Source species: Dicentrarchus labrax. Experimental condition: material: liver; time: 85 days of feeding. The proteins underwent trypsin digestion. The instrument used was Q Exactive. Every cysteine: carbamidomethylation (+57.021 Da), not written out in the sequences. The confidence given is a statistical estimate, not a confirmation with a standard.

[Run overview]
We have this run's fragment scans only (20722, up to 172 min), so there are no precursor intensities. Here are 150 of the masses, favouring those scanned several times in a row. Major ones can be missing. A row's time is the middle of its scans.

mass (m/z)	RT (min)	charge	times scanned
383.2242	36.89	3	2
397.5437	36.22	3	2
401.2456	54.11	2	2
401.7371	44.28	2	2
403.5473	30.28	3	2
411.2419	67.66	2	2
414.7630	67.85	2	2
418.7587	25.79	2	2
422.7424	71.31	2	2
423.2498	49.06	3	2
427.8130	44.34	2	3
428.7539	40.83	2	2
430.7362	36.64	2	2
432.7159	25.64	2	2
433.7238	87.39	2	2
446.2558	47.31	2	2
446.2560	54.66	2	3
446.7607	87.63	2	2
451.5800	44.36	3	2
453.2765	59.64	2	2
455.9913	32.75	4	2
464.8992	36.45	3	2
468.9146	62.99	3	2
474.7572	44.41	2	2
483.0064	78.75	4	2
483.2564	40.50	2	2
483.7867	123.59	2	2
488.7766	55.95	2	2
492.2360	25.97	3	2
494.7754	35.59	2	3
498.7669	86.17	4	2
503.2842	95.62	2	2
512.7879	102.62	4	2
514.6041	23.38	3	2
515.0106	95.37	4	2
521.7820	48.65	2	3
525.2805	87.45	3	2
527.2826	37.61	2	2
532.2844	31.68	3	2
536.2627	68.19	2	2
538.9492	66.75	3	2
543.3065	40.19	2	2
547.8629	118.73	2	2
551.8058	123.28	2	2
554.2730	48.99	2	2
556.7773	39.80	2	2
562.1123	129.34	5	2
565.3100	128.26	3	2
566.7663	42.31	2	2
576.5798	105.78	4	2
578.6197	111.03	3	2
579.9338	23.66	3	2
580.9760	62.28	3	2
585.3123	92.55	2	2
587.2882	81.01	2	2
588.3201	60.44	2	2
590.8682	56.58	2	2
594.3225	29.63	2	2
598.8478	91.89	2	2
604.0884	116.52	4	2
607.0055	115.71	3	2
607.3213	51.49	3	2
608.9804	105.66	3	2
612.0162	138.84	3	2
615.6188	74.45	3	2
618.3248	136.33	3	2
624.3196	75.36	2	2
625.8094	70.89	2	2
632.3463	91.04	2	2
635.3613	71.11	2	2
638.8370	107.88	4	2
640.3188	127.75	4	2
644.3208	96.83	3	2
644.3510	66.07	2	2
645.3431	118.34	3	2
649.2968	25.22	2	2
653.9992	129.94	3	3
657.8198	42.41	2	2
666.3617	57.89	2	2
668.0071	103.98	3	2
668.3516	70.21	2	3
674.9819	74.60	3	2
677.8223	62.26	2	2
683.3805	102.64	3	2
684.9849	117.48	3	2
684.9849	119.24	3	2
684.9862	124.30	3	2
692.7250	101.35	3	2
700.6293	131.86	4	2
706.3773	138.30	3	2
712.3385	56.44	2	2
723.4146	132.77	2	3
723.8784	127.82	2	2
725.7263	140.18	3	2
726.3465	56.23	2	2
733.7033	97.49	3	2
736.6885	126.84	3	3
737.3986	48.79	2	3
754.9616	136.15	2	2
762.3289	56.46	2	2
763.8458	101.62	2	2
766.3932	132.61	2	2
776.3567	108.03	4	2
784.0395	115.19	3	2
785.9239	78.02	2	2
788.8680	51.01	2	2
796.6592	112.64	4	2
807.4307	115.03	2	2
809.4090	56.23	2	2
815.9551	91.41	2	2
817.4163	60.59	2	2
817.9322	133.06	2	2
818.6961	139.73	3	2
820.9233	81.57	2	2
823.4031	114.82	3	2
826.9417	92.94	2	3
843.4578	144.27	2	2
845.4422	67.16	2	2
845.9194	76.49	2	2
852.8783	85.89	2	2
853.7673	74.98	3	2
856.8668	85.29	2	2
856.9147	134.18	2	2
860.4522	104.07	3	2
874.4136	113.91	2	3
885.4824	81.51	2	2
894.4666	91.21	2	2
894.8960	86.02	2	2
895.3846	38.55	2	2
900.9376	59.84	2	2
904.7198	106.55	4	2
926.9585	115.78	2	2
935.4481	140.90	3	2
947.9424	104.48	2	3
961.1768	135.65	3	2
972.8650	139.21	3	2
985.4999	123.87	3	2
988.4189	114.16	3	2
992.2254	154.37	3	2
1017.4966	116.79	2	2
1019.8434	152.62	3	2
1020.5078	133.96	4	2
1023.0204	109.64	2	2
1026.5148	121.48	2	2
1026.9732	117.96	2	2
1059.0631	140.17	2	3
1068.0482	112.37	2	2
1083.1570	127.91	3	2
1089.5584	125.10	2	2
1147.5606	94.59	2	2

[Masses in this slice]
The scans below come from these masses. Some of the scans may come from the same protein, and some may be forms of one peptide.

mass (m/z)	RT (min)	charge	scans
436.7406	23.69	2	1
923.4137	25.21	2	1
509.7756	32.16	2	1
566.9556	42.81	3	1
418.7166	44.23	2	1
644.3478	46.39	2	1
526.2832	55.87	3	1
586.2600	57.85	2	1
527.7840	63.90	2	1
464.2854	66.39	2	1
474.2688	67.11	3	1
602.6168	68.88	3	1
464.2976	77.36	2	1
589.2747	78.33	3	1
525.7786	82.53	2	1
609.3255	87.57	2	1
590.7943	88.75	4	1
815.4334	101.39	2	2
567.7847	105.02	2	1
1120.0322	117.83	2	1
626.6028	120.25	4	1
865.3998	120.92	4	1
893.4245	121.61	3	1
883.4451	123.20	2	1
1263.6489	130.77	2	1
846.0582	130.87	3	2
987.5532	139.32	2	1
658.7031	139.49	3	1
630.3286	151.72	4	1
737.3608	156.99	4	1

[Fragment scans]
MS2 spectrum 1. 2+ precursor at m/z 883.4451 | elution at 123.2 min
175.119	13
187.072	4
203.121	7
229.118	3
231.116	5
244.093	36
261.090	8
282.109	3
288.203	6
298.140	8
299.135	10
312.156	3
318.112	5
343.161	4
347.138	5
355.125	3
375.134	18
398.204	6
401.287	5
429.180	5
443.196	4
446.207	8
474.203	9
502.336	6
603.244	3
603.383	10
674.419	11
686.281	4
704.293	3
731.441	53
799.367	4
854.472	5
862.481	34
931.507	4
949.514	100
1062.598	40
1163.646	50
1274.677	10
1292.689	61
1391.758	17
Leading candidate: not identified

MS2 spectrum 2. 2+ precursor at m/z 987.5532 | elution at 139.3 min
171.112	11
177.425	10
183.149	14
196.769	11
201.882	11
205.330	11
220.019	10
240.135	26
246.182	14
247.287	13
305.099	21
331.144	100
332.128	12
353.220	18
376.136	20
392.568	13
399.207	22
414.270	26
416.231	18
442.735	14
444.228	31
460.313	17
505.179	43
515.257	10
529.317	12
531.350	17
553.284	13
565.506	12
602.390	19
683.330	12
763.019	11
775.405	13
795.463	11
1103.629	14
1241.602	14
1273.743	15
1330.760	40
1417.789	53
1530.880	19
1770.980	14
Leading candidate: IGCLLSGGLDSSLVAATLVK
Confidence in the match: 0.99
Alternatives: nothing close
Peak annotations:
- 331.144: b3
- 1417.789: y15
- 1330.760: y14
- 444.228: b4
- 602.390: y6
- 1530.880: y16
- 416.231: a4
- 531.350: y5
- 460.313: y4
- 1273.743: y13
- 246.182: y2
- 1103.629: y11
- 171.112: b2

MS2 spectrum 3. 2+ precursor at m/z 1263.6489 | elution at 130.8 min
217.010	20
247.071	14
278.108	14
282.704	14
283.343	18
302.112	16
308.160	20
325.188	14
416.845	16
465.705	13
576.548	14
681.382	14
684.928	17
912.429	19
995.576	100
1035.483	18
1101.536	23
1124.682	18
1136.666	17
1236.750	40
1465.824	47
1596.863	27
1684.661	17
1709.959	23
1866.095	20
Leading candidate: TVWDWELMNDIKPIWQRPAK
Confidence in the match: 0.90
Alternatives: nothing close
Peak annotations:
- 995.576: y8
- 1465.824: y12
- 1236.750: y10
- 1596.863: y13
- 1709.959: y14
- 912.429: b7-H2O
- 302.112: internal-WD
- 681.382: internal-PIWQR

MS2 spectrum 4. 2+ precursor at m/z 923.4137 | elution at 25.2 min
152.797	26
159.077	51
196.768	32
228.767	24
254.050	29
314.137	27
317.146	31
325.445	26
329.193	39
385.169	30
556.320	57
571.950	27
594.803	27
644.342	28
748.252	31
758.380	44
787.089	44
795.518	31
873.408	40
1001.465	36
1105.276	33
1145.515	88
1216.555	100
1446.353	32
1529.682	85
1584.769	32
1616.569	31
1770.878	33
Leading candidate: SAGTPSEAGSQDSDGAVGPR
Confidence in the match: 0.90
Alternatives: nothing close
Peak annotations:
- 1216.555: y13
- 1145.515: y12
- 1529.682: y16
- 556.320: y6
- 159.077: b2
- 758.380: y8
- 873.408: y9
- 329.193: y3
- 1001.465: y10
- 317.146: b4
- 385.169: internal-PSEA
- 314.137: internal-PSE

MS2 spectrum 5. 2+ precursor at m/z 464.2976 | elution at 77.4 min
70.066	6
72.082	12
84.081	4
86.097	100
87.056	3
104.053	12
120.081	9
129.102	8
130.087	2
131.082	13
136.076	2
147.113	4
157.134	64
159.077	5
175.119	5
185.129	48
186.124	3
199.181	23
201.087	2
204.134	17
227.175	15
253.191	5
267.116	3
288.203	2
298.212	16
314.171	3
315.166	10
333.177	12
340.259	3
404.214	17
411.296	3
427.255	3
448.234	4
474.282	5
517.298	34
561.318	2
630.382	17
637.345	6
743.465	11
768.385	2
Leading candidate: ALLILAEGK
Confidence in the match: 0.98
Alternatives: nothing close
Peak annotations:
- 86.097: Imm-L/I
- 157.134: a2
- 185.129: b2
- 517.298: y5
- 199.181: internal-LL-CO
- 630.382: y6
- 204.134: y2
- 404.214: y4
- 298.212: b3
- 227.175: internal-LL
- 333.177: y3
- 743.465: y7
- 315.166: y3-H2O
- 129.102: y1-H2O
- 84.081: Imm-K-NH3
- 147.113: y1
- 411.296: b4
- 314.171: internal-LAE
- 340.259: internal-LLI
- 427.255: internal-ILAE
- 186.124: y2-H2O
- 130.087: y1-NH3
- 201.087: internal-AE

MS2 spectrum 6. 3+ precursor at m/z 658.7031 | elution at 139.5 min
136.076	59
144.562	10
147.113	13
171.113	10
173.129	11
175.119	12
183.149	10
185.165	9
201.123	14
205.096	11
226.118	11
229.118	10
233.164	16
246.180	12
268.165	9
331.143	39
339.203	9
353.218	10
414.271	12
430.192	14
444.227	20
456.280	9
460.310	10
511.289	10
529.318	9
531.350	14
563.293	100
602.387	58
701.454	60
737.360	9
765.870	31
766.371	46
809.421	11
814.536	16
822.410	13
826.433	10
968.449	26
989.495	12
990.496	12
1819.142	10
Same neutral mass as scan 2, at another charge and at about the same time. Shared peaks include scan 2's b2, b3, b4, y2, y4, y5 and y6.
Leading candidate: IGCLLSGGLDSSLVAATLVK
Confidence in the match: 0.99
Alternatives: nothing close
Peak annotations:
- 701.454: y7
- 602.387: y6
- 331.143: b3
- 444.227: b4
- 814.536: y8
- 531.350: y5
- 147.113: y1
- 246.180: y2
- 460.310: y4
- 171.113: b2

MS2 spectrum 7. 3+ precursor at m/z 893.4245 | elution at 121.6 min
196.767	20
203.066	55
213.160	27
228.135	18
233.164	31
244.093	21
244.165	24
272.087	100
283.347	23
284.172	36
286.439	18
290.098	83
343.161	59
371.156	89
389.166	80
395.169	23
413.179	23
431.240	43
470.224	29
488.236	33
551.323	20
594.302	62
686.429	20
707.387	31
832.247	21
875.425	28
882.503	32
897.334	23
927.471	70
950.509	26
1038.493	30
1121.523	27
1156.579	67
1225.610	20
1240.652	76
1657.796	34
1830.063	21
Leading candidate: SDSVVIFSGEGSDELTQGYIYFHK
Confidence in the match: 0.90
Alternatives: nothing close
Peak annotations:
- 272.087: b3-H2O
- 371.156: b4-H2O
- 290.098: b3
- 389.166: b4
- 927.471: y7
- 1156.579: y9
- 594.302: y4
- 203.066: b2
- 431.240: y3
- 284.172: y2
- 1657.796: y14
- 488.236: b5
- 707.387: y5
- 470.224: b5-H2O
- 213.160: internal-VI
- 244.093: internal-GEG

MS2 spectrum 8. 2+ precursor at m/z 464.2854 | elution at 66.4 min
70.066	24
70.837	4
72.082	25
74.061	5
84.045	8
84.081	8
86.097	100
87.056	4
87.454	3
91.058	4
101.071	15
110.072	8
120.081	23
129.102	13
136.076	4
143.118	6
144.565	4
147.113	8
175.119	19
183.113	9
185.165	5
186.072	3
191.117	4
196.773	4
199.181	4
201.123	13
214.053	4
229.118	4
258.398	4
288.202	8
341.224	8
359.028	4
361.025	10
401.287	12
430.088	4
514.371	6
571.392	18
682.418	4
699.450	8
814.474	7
Leading candidate: LDQGILLR
Confidence in the match: 0.99
Alternatives: nothing close
Peak annotations:
- 86.097: Imm-L/I
- 175.119: y1
- 571.392: y5
- 101.071: Imm-Q
- 201.123: a2
- 401.287: y3
- 699.450: y6
- 84.045: Imm-Q-NH3
- 288.202: y2
- 814.474: y7
- 514.371: y4
- 229.118: b2
- 682.418: y6-NH3

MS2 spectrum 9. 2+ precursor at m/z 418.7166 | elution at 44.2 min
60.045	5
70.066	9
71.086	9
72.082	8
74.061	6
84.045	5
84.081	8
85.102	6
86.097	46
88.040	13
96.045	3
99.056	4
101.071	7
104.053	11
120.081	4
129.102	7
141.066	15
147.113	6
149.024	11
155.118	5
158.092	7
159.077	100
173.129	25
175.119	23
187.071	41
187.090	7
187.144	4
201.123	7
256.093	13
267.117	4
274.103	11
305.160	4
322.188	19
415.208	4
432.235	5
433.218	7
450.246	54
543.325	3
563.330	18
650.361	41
Leading candidate: DASIQFR
Confidence in the match: 0.99
Alternatives: nothing close
Peak annotations:
- 159.077: a2
- 450.246: y3
- 86.097: Imm-L/I
- 187.071: b2
- 650.361: y5
- 173.129: internal-SI-CO
- 175.119: y1
- 322.188: y2
- 563.330: y4
- 88.040: a1
- 256.093: b3-H2O
- 274.103: b3
- 158.092: y1-NH3
- 201.123: internal-SI
- 101.071: Imm-Q
- 433.218: y3-NH3
- 432.235: y3-H2O
- 60.045: Imm-S
- 84.045: Imm-Q-NH3
- 120.081: Imm-F
- 305.160: y2-NH3

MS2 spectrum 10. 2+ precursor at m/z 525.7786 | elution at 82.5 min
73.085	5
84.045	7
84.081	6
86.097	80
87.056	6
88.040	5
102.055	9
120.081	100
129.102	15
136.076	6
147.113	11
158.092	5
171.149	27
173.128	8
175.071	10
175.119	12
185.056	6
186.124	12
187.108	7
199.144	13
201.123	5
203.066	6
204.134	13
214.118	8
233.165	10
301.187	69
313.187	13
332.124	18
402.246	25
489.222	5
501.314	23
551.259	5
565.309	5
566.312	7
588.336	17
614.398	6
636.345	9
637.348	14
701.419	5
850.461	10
Leading candidate: DSFLSSIPGK
Confidence in the match: 0.99
Alternatives: nothing close
Peak annotations:
- 120.081: Imm-F
- 86.097: Imm-L/I
- 301.187: y3
- 332.124: b3-H2O
- 588.336: y6
- 129.102: y1-H2O
- 204.134: y2
- 186.124: y2-H2O
- 147.113: y1
- 175.071: a2
- 173.128: internal-LS-CO
- 187.108: y2-NH3
- 203.066: b2
- 84.081: Imm-K-NH3
- 185.056: b2-H2O
- 701.419: y7
- 88.040: a1
- 201.123: internal-LS

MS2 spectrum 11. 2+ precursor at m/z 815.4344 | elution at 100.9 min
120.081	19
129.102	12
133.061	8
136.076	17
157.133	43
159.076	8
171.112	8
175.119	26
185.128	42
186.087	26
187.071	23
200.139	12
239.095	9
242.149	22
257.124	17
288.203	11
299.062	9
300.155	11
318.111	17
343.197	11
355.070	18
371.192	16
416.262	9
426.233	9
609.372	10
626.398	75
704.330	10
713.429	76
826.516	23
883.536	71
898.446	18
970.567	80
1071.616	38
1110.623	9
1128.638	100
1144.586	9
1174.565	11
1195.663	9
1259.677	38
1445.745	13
Leading candidate: ALGEMGTSGLSPLQIR
Confidence in the match: 0.99
Alternatives: nothing close
Peak annotations:
- 1128.638: y11
- 970.567: y9
- 713.429: y6
- 626.398: y5
- 883.536: y8
- 157.133: a2
- 185.128: b2
- 1259.677: y12
- 1071.616: y10
- 175.119: y1
- 826.516: y7
- 187.071: internal-GE
- 242.149: b3
- 318.111: internal-GEM
- 371.192: b4
- 1445.745: y14
- 343.197: a4
- 300.155: internal-LGE
- 288.203: y2
- 609.372: y5-NH3
- 416.262: y3
- 1110.623: y11-H2O
- 426.233: internal-SPLQ
- 171.112: internal-LG
- 159.076: internal-GT

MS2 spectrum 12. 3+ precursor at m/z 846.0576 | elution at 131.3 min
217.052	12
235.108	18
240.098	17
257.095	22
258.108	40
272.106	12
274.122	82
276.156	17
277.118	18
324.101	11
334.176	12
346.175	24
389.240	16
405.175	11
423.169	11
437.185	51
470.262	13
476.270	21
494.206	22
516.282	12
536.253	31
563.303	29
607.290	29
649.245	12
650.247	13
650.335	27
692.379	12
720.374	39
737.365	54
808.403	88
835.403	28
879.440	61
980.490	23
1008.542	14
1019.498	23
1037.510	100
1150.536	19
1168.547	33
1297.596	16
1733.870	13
Leading candidate: LCYVALDFEQEMGTAASSSSLEK
Confidence in the match: 0.99
Alternatives: nothing close
Peak annotations:
- 1037.510: y11
- 808.403: y8
- 274.122: b2
- 879.440: y9
- 737.365: y7
- 437.185: b3
- 258.108: internal-EQ
- 720.374: b6
- 1168.547: y12
- 536.253: b4
- 563.303: y5
- 607.290: b5
- 835.403: b7
- 650.335: y6
- 1019.498: y11-H2O
- 980.490: y10
- 494.206: internal-CYVA
- 476.270: y4
- 1150.536: y12-H2O
- 277.118: internal-FE
- 276.156: y2
- 240.098: internal-EQ-H2O
- 1297.596: y13
- 389.240: y3
- 334.176: internal-YVA
- 692.379: a6
- 423.169: internal-CYV
- 405.175: internal-FEQ
- 324.101: internal-CY

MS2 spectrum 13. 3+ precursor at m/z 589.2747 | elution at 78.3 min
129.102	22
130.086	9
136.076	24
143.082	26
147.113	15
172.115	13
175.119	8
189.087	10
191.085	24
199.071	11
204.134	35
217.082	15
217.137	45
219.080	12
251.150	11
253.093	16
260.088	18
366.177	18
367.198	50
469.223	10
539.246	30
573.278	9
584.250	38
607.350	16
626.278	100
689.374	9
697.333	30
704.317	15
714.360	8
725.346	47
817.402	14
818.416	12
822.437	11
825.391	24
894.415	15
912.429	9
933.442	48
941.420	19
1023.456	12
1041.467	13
Leading candidate: SMIHDLQSEVSGDYGK
Confidence in the match: 0.99
Alternatives: nothing close
Peak annotations:
- 626.278: y6
- 367.198: y3
- 725.346: y7
- 584.250: b5
- 204.134: y2
- 697.333: b6
- 539.246: y5
- 136.076: Imm-Y
- 825.391: b7
- 191.085: a2
- 129.102: y1-H2O
- 941.420: y9
- 260.088: internal-SGD
- 366.177: internal-IHD
- 253.093: internal-HD
- 894.415: b8-H2O
- 147.113: y1
- 217.082: internal-SE
- 1041.467: b9
- 1023.456: b9-H2O
- 219.080: b2
- 251.150: internal-IH
- 199.071: internal-SE-H2O
- 469.223: b4
- 189.087: internal-SE-CO
- 130.086: y1-NH3
- 912.429: b8

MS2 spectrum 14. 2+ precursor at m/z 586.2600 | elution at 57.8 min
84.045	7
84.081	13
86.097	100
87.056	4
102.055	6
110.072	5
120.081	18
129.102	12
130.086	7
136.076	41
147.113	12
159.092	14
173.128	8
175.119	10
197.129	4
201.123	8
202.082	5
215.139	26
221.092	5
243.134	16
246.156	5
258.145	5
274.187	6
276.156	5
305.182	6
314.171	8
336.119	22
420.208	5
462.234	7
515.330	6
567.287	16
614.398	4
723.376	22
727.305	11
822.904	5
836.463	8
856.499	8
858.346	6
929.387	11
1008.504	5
Leading candidate: LEAMCFDGTK
Confidence in the match: 0.99
Alternatives: nothing close
Peak annotations:
- 86.097: Imm-L/I
- 215.139: a2
- 120.081: Imm-F
- 243.134: b2
- 84.081: Imm-K-NH3
- 129.102: y1-H2O
- 147.113: y1
- 929.387: y8
- 727.305: y6
- 314.171: b3
- 84.045: Imm-E-H2O
- 130.086: y1-NH3
- 102.055: Imm-E
- 305.182: y3
- 858.346: y7
- 420.208: y4

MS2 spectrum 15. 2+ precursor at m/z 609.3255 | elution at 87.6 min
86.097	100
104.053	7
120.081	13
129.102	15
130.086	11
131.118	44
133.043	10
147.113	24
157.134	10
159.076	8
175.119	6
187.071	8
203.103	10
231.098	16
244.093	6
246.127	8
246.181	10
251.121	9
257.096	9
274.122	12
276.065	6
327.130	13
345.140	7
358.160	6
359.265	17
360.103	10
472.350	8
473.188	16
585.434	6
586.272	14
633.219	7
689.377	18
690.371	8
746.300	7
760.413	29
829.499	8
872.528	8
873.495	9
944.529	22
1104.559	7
Leading candidate: LCDDELILVK
Confidence in the match: 0.99
Alternatives: nothing close
Peak annotations:
- 86.097: Imm-L/I
- 147.113: y1
- 944.529: y8
- 359.265: y3
- 473.188: internal-DDEL
- 129.102: y1-H2O
- 274.122: b2
- 130.086: y1-NH3
- 133.043: Imm-C(cam)
- 246.181: y2
- 360.103: internal-DDE
- 246.127: a2
- 829.499: y7
- 472.350: y4
- 633.219: b5
- 746.300: b6
- 1104.559: y9
- 585.434: y5
- 276.065: internal-CD
- 358.160: internal-DEL

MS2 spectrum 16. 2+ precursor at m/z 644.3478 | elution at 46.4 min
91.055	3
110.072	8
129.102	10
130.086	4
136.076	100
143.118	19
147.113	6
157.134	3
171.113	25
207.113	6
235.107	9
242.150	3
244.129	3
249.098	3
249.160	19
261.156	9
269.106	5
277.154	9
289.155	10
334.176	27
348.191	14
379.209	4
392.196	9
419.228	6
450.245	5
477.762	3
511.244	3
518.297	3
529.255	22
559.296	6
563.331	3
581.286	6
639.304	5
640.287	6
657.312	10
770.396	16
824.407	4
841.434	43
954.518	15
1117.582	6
Leading candidate: VAYLALQHMNK
Confidence in the match: 0.99
Alternatives: nothing close
Peak annotations:
- 136.076: Imm-Y
- 841.434: y7
- 334.176: b3
- 171.113: b2
- 529.255: y4
- 143.118: a2
- 249.160: internal-YL-CO
- 770.396: y6
- 954.518: y8
- 348.191: internal-AYL
- 129.102: y1-H2O
- 657.312: y5
- 235.107: internal-AY
- 277.154: internal-YL
- 261.156: y2
- 392.196: y3
- 110.072: Imm-H
- 1117.582: y9
- 640.287: y5-NH3
- 207.113: internal-AY-CO
- 147.113: y1
- 559.296: y9(2+)
- 419.228: internal-AYLA
- 269.106: internal-HM
- 450.245: internal-ALQH
- 824.407: y7-NH3
- 130.086: y1-NH3
- 379.209: internal-LQH
- 477.762: y8(2+)
- 242.150: internal-LQ
- 511.244: y4-H2O
- 518.297: b5
- 244.129: y2-NH3

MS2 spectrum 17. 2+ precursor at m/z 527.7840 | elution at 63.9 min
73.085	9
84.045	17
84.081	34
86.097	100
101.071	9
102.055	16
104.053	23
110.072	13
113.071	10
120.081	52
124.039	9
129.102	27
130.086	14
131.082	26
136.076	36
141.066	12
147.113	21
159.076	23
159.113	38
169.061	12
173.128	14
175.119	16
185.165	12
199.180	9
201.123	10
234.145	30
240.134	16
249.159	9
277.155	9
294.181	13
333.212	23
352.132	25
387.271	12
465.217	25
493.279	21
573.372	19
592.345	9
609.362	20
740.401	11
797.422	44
Leading candidate: ASVGMYLVSK
Confidence in the match: 0.99
Alternatives: nothing close
Peak annotations:
- 86.097: Imm-L/I
- 797.422: y7
- 136.076: Imm-Y
- 84.081: Imm-K-NH3
- 234.145: y2
- 129.102: y1-H2O
- 131.082: a2
- 465.217: internal-GMYL
- 352.132: internal-GMY
- 159.076: b2
- 333.212: y3
- 104.053: Imm-M
- 147.113: y1
- 609.362: y5
- 240.134: b3-H2O
- 130.086: y1-NH3
- 141.066: b2-H2O
- 740.401: y6
- 277.155: internal-YL
- 249.159: internal-YL-CO

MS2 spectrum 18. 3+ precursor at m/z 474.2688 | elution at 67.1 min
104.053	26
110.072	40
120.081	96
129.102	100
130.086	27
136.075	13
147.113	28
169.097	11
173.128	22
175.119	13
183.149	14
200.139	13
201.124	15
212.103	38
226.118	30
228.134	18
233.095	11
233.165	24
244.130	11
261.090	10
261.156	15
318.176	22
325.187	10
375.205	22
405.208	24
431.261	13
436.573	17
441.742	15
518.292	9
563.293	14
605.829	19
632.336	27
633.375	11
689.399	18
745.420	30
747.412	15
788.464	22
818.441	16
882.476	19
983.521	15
Leading candidate: LPNLTHLNLSGNK
Confidence in the match: 0.99
Alternatives: nothing close
Peak annotations:
- 129.102: y1-H2O
- 110.072: Imm-H
- 745.420: y7
- 147.113: y1
- 632.336: y6
- 130.086: y1-NH3
- 405.208: y4
- 318.176: y3
- 605.829: y11(2+)
- 882.476: y8
- 436.573: y12(3+)
- 983.521: y9
- 261.156: y2
- 441.742: y8(2+)
- 183.149: a2
- 563.293: internal-PNLTH
- 244.130: y2-NH3
- 325.187: b3
- 518.292: y5

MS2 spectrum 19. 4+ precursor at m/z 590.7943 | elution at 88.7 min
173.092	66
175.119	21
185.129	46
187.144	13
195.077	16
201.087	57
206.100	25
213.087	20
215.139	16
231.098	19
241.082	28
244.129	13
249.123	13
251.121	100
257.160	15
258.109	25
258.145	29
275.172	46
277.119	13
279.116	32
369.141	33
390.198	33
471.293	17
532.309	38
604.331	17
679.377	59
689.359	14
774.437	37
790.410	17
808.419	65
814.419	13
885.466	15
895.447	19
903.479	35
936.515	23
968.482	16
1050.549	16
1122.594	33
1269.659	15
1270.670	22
Leading candidate: IAEEQYNDKFWKEFGTNIK
Confidence in the match: 0.90
Alternatives: nothing close
Peak annotations:
- 808.419: y7
- 679.377: y6
- 185.129: b2
- 532.309: y5
- 1122.594: y9
- 258.145: y5-NH3(2+)
- 936.515: y8
- 1270.670: y10+i
- 895.447: y14(2+)
- 790.410: y7-H2O
- 1269.659: y10

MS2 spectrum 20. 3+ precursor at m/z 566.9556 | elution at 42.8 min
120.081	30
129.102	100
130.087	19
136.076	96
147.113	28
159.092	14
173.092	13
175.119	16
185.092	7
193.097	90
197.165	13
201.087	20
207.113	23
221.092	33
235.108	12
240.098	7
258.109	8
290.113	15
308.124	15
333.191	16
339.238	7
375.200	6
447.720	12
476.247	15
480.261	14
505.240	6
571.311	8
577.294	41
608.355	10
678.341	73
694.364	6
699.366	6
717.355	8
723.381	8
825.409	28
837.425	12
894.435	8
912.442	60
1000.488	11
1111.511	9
Leading candidate: KIAEEQYNDKFWK
Confidence in the match: 0.99
Alternatives: nothing close
Peak annotations:
- 129.102: y1-H2O
- 136.076: Imm-Y
- 120.081: Imm-F
- 147.113: y1
- 130.087: y1-NH3
- 333.191: y2
- 480.261: y3
- 159.092: Imm-W
- 837.425: y6
- 1000.488: y7
- 608.355: y4
- 1111.511: y8-NH3
- 723.381: y5
- 571.311: b5
- 699.366: b6
- 505.240: internal-NDKF
Probably mixed in: GYSFTTTAER (2+, m/z 566.77): y1 175.119, b2 221.092, b3 308.124, y3 375.200, y4 476.247, y5 577.294, y6 678.341, y7 825.409, y8 912.442

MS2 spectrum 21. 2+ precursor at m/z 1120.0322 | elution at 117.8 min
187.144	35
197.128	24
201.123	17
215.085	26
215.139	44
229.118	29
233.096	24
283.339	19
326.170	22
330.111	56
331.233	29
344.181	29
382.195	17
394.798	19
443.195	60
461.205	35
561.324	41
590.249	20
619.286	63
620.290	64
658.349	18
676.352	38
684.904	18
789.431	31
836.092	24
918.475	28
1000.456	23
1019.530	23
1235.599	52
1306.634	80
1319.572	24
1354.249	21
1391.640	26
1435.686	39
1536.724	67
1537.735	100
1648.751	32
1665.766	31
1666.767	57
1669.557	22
Leading candidate: LDMTLETEADTTELDTELAK
Confidence in the match: 0.99
Alternatives: nothing close
Peak annotations:
- 1537.735: y14+i
- 1306.634: y12
- 1536.724: y14
- 443.195: b4-H2O
- 1666.767: y15+i
- 1235.599: y11
- 215.139: internal-TL
- 561.324: y5
- 1435.686: y13
- 676.352: y6
- 187.144: internal-TL-CO
- 461.205: b4
- 1648.751: y15-NH3
- 1665.766: y15
- 789.431: y7
- 229.118: b2
- 331.233: y3
- 344.181: internal-TLE
- 918.475: y8
- 215.085: internal-MT-H2O
- 197.128: internal-TL-H2O
- 233.096: internal-MT
- 1019.530: y9
- 326.170: internal-TLE-H2O
- 201.123: a2

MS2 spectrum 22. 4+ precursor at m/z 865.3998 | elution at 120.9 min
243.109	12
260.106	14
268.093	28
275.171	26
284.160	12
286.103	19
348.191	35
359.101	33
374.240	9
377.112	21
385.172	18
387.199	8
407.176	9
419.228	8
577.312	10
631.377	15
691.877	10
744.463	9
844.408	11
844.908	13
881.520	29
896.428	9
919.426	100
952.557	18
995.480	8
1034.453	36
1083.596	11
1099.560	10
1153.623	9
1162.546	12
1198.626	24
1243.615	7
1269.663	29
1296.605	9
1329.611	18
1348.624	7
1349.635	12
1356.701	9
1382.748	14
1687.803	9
Leading candidate: DTCVFINQWQINHDPELWKDPSSFNPDR
Confidence in the match: 0.90
Alternatives: nothing close
Peak annotations:
- 919.426: y8
- 1034.453: y9
- 359.101: b3-H2O
- 377.112: b3
- 844.908: y14(2+)+i
- 1162.546: y10
- 1349.635: y11+i
- 844.408: y14(2+)
- 407.176: internal-CVF
- 1296.605: y21-NH3(2+)
- 1687.803: y14
- 387.199: y3
- 1348.624: y11
Probably mixed in: AYLLADMAHISGLVAGK (2+, m/z 865.47): y3 275.171, b3 348.191, y4 374.240, y7 631.377, y8 744.463, y9 881.520, y10 952.557, y11 1083.596, b10 1099.560, y12 1198.626, b12 1243.615, y13 1269.663, b13 1356.701, y14 1382.748

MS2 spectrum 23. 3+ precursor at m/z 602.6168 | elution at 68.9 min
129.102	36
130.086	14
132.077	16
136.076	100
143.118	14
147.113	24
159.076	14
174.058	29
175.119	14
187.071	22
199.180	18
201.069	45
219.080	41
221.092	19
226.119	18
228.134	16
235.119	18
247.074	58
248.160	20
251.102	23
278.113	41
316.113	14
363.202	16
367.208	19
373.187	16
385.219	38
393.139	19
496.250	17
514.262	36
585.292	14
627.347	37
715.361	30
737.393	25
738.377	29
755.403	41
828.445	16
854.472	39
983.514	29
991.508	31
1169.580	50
Leading candidate: MDYGGLGEEVQIEHTK
Confidence in the match: 0.99
Alternatives: nothing close
Peak annotations:
- 136.076: Imm-Y
- 247.074: b2
- 1169.580: y10
- 755.403: y6
- 219.080: a2
- 278.113: internal-YGG
- 854.472: y7
- 385.219: y3
- 627.347: y5
- 514.262: y4
- 129.102: y1-H2O
- 738.377: y6-NH3
- 983.514: y8
- 737.393: y6-H2O
- 147.113: y1
- 187.071: internal-GE
- 248.160: y2
- 367.208: y3-H2O
- 393.139: internal-DYGG
- 221.092: internal-YG
- 496.250: y4-H2O
- 228.134: internal-VQ
- 159.076: internal-GE-CO
- 130.086: y1-NH3
- 585.292: y10(2+)
- 316.113: internal-GEE

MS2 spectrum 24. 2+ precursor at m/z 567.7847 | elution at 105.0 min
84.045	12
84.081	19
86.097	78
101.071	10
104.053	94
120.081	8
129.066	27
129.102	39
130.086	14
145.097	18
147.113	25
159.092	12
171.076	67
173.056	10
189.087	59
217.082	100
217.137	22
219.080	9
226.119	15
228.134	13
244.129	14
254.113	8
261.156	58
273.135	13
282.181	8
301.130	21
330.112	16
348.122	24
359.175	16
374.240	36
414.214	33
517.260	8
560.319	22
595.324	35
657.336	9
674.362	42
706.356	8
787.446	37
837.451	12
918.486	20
Leading candidate: TDMLNWLNK
Confidence in the match: 0.99
Alternatives: nothing close
Peak annotations:
- 217.082: b2
- 104.053: Imm-M
- 86.097: Imm-L/I
- 189.087: a2
- 261.156: y2
- 674.362: y5
- 129.102: y1-H2O
- 787.446: y6
- 374.240: y3
- 414.214: internal-LNW
- 147.113: y1
- 348.122: b3
- 560.319: y4
- 301.130: internal-NW
- 918.486: y7
- 84.081: Imm-K-NH3
- 359.175: internal-MLN
- 330.112: b3-H2O
- 130.086: y1-NH3
- 244.129: y2-NH3
- 228.134: internal-LN
- 273.135: internal-NW-CO
- 159.092: Imm-W
- 657.336: y5-NH3
- 517.260: y8(2+)

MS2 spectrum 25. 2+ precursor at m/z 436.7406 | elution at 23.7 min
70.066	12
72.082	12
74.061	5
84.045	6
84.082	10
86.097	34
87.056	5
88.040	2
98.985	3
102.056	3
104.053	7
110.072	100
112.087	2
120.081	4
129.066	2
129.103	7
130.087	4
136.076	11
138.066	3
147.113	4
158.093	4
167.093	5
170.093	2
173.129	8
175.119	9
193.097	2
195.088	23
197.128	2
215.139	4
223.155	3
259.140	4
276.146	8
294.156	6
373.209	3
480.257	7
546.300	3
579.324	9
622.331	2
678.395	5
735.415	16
Leading candidate: HGVVGFTR
Confidence in the match: 0.99
Alternatives: nothing close
Peak annotations:
- 110.072: Imm-H
- 195.088: b2
- 735.415: y7
- 72.082: Imm-V
- 175.119: y1
- 579.324: y5
- 276.146: b3-H2O
- 480.257: y4
- 294.156: b3
- 678.395: y6
- 167.093: a2
- 74.061: Imm-T
- 120.081: Imm-F
- 158.093: y1-NH3
- 259.140: y2-NH3
- 112.087: Imm-R-NH3

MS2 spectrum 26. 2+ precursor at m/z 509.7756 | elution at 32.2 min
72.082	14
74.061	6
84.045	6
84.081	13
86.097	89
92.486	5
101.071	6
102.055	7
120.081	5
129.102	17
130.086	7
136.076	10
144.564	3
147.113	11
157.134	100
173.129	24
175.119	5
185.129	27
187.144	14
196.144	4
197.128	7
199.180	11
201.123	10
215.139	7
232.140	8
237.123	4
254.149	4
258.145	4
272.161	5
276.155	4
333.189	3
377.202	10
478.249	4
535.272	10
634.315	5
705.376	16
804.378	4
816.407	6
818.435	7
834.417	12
Leading candidate: AIEGLGTTEK
Confidence in the match: 0.99
Alternatives: nothing close
Peak annotations:
- 157.134: a2
- 86.097: Imm-L/I
- 185.129: b2
- 129.102: y1-H2O
- 705.376: y7
- 84.081: Imm-K-NH3
- 834.417: y8
- 147.113: y1
- 535.272: y5
- 377.202: y3
- 130.086: y1-NH3
- 102.055: Imm-E
- 84.045: Imm-E-H2O
- 816.407: y8-H2O
- 74.061: Imm-T
- 272.161: internal-LGT
- 258.145: y2-H2O
- 276.155: y2
- 254.149: internal-LGT-H2O
- 478.249: y4

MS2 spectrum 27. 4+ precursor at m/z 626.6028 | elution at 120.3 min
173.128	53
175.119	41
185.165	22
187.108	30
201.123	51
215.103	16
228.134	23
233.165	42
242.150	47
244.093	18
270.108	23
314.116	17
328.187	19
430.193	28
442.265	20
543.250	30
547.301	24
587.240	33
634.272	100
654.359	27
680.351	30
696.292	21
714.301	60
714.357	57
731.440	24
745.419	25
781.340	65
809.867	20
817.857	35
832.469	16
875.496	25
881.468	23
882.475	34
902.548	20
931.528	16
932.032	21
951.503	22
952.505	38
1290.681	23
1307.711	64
Leading candidate: ISGGLDVLAEKLPNLTHLNLSGNK
Confidence in the match: 0.60
Alternatives: nothing close
Peak annotations:
- 1307.711: y12
- 173.128: a2
- 201.123: b2
- 882.475: y8
- 654.359: y12(2+)
- 745.419: y7
- 228.134: internal-GGL
- 1290.681: y12-NH3
- 932.032: y17(2+)+i
- 442.265: internal-LAEK
- 328.187: internal-LDV
- 931.528: y17(2+)

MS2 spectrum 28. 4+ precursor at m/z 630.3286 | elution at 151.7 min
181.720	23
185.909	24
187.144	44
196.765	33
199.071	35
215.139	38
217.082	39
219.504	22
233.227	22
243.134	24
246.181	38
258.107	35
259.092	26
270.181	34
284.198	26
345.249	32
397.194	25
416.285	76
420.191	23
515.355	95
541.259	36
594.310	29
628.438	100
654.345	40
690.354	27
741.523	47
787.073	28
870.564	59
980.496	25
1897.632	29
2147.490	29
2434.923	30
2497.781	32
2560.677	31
Leading candidate: TLQESIESEMSGNLEELLVAVVK
Confidence in the match: 0.90
Alternatives: nothing close
Peak annotations:
- 628.438: y6
- 515.355: y5
- 416.285: y4
- 870.564: y8
- 741.523: y7
- 187.144: a2
- 654.345: b6-H2O
- 217.082: internal-ES
- 215.139: b2
- 246.181: y2
- 541.259: b5-H2O
- 199.071: internal-ES-H2O
- 258.107: internal-QE
- 270.181: internal-VAV
- 345.249: y3
- 259.092: internal-EE
- 284.198: internal-LVA
- 243.134: internal-IE

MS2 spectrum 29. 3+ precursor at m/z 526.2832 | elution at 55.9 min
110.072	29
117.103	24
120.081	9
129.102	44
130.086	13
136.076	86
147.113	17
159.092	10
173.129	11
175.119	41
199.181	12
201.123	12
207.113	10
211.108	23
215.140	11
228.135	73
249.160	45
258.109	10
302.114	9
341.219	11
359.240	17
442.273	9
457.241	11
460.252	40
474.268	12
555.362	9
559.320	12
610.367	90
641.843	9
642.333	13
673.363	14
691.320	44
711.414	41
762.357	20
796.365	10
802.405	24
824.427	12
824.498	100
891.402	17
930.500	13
Leading candidate: LYQELKENVGLDR
Confidence in the match: 0.99
Alternatives: nothing close
Peak annotations:
- 136.076: Imm-Y
- 249.160: a2
- 175.119: y1
- 460.252: y4
- 802.405: y7
- 673.363: y6
- 642.333: y11-NH3(2+)
- 930.500: y8
- 559.320: y5
- 457.241: y8-NH3(2+)
- 641.843: y11-H2O(2+)
Probably mixed in: LSGAQINEAGCDLAR (3+, m/z 525.59): b2 201.123, y3 359.240, y4 474.268, y6 691.320, y7 762.357, y8 891.402

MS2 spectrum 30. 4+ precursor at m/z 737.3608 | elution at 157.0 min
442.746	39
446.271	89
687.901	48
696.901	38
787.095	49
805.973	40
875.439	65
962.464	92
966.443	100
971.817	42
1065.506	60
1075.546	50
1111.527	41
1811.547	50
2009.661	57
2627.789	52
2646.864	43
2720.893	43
Leading candidate: LQHHTGYEVFANFKAVNMQHFWNK
Confidence in the match: 0.60
Alternatives: GHSHFVSDVVISSDGQFALSGAWDGTLR isolated at M+1 [0.15]
More than one sequence is compatible with the scan.
Peak annotations, taking the likeliest candidate:
- 966.443: b8
- 1065.506: b9

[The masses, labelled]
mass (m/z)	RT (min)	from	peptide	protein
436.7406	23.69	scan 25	HGVVGFTR	15-hydroxyprostaglandin dehydrogenase [NAD(+)] (A0A8C4EY90)
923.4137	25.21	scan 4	SAGTPSEAGSQDSDGAVGPR	Dynein cytoplasmic 1 intermediate chain 2 (A0A8C4ISQ6)
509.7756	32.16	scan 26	AIEGLGTTEK	anxa3b
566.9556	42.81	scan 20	KIAEEQYNDKFWK	Endoplasmin (A0A8C4HS86)
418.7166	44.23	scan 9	DASIQFR	pxmp2
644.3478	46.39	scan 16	VAYLALQHMNK	15-hydroxyprostaglandin dehydrogenase [NAD(+)] (A0A8C4EY90)
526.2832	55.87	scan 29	LYQELKENVGLDR	cyp1a1
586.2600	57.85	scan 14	LEAMCFDGTK	eif1axb
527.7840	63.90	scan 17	ASVGMYLVSK	asns
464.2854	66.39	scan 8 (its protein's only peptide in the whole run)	LDQGILLR	hk2 (rests on one peptide)
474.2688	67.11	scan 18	LPNLTHLNLSGNK	anp32b
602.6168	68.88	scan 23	MDYGGLGEEVQIEHTK	Carboxymethylenebutenolidase homolog (A0A8C4I0F4)
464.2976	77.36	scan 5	ALLILAEGK	anxa3b
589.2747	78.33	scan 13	SMIHDLQSEVSGDYGK	anxa3b
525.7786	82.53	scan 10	DSFLSSIPGK	iars2
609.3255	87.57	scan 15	LCDDELILVK	tcp1
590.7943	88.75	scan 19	IAEEQYNDKFWKEFGTNIK	Endoplasmin (A0A8C4HS86)
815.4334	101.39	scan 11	ALGEMGTSGLSPLQIR	iars2
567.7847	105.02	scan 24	TDMLNWLNK	Carboxymethylenebutenolidase homolog (A0A8C4I0F4)
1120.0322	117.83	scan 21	LDMTLETEADTTELDTELAK	itih2
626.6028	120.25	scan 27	ISGGLDVLAEKLPNLTHLNLSGNK (uncertain)	anp32b, if the peptide is right
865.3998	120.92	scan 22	DTCVFINQWQINHDPELWKDPSSFNPDR	cyp1a1
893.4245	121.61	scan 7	SDSVVIFSGEGSDELTQGYIYFHK	asns
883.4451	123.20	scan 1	not assigned	-
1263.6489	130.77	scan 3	TVWDWELMNDIKPIWQRPAK	Endoplasmin (A0A8C4HS86)
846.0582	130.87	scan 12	LCYVALDFEQEMGTAASSSSLEK	Actin (Q6YI33)
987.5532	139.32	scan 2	IGCLLSGGLDSSLVAATLVK	asns
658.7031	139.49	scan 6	IGCLLSGGLDSSLVAATLVK	asns
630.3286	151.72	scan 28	TLQESIESEMSGNLEELLVAVVK	anxa3b
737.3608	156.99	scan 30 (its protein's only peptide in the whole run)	LQHHTGYEVFANFKAVNMQHFWNK (uncertain)	stox2a, if the peptide is right (rests on one peptide)

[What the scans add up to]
- Scans 2, 6, 7 and 17: 3 peptides of Asparagine synthetase [glutamine-hydrolyzing] (asns, A0A8C4IA93). These scans cover residues 253-272, 341-350 and 356-379 of its 561 residues.
- Scans 3, 19 and 20: 3 peptides of Endoplasmin (A0A8C4HS86). These scans cover residues 332-351 and 477-496 of its 801 residues.
- Scans 5, 13, 26 and 28: 4 peptides of Annexin (anxa3b, A0A8C4DGW2). These scans cover residues 45-54, 154-178 and 238-260 of its 337 residues.
- Scans 10 and 11: 2 peptides of Isoleucine--tRNA ligase, mitochondrial (iars2, A0A8C4GS66). These scans cover residues 166-181 and 913-922 of its 1039 residues.
- Scans 16 and 25: 2 peptides of 15-hydroxyprostaglandin dehydrogenase [NAD(+)] (LOC127363653, A0A8C4EY90). These scans cover residues 114-124 and 156-163 of its 262 residues.
- Scans 22 and 29: 2 peptides of Cytochrome P450 1A1 (cyp1a1, P79716). These scans cover residues 349-361 and 410-437 of its 520 residues.
- Scans 23 and 24: 2 peptides of Carboxymethylenebutenolidase homolog (A0A8C4I0F4). These scans cover residues 16-31 and 235-243 of its 299 residues.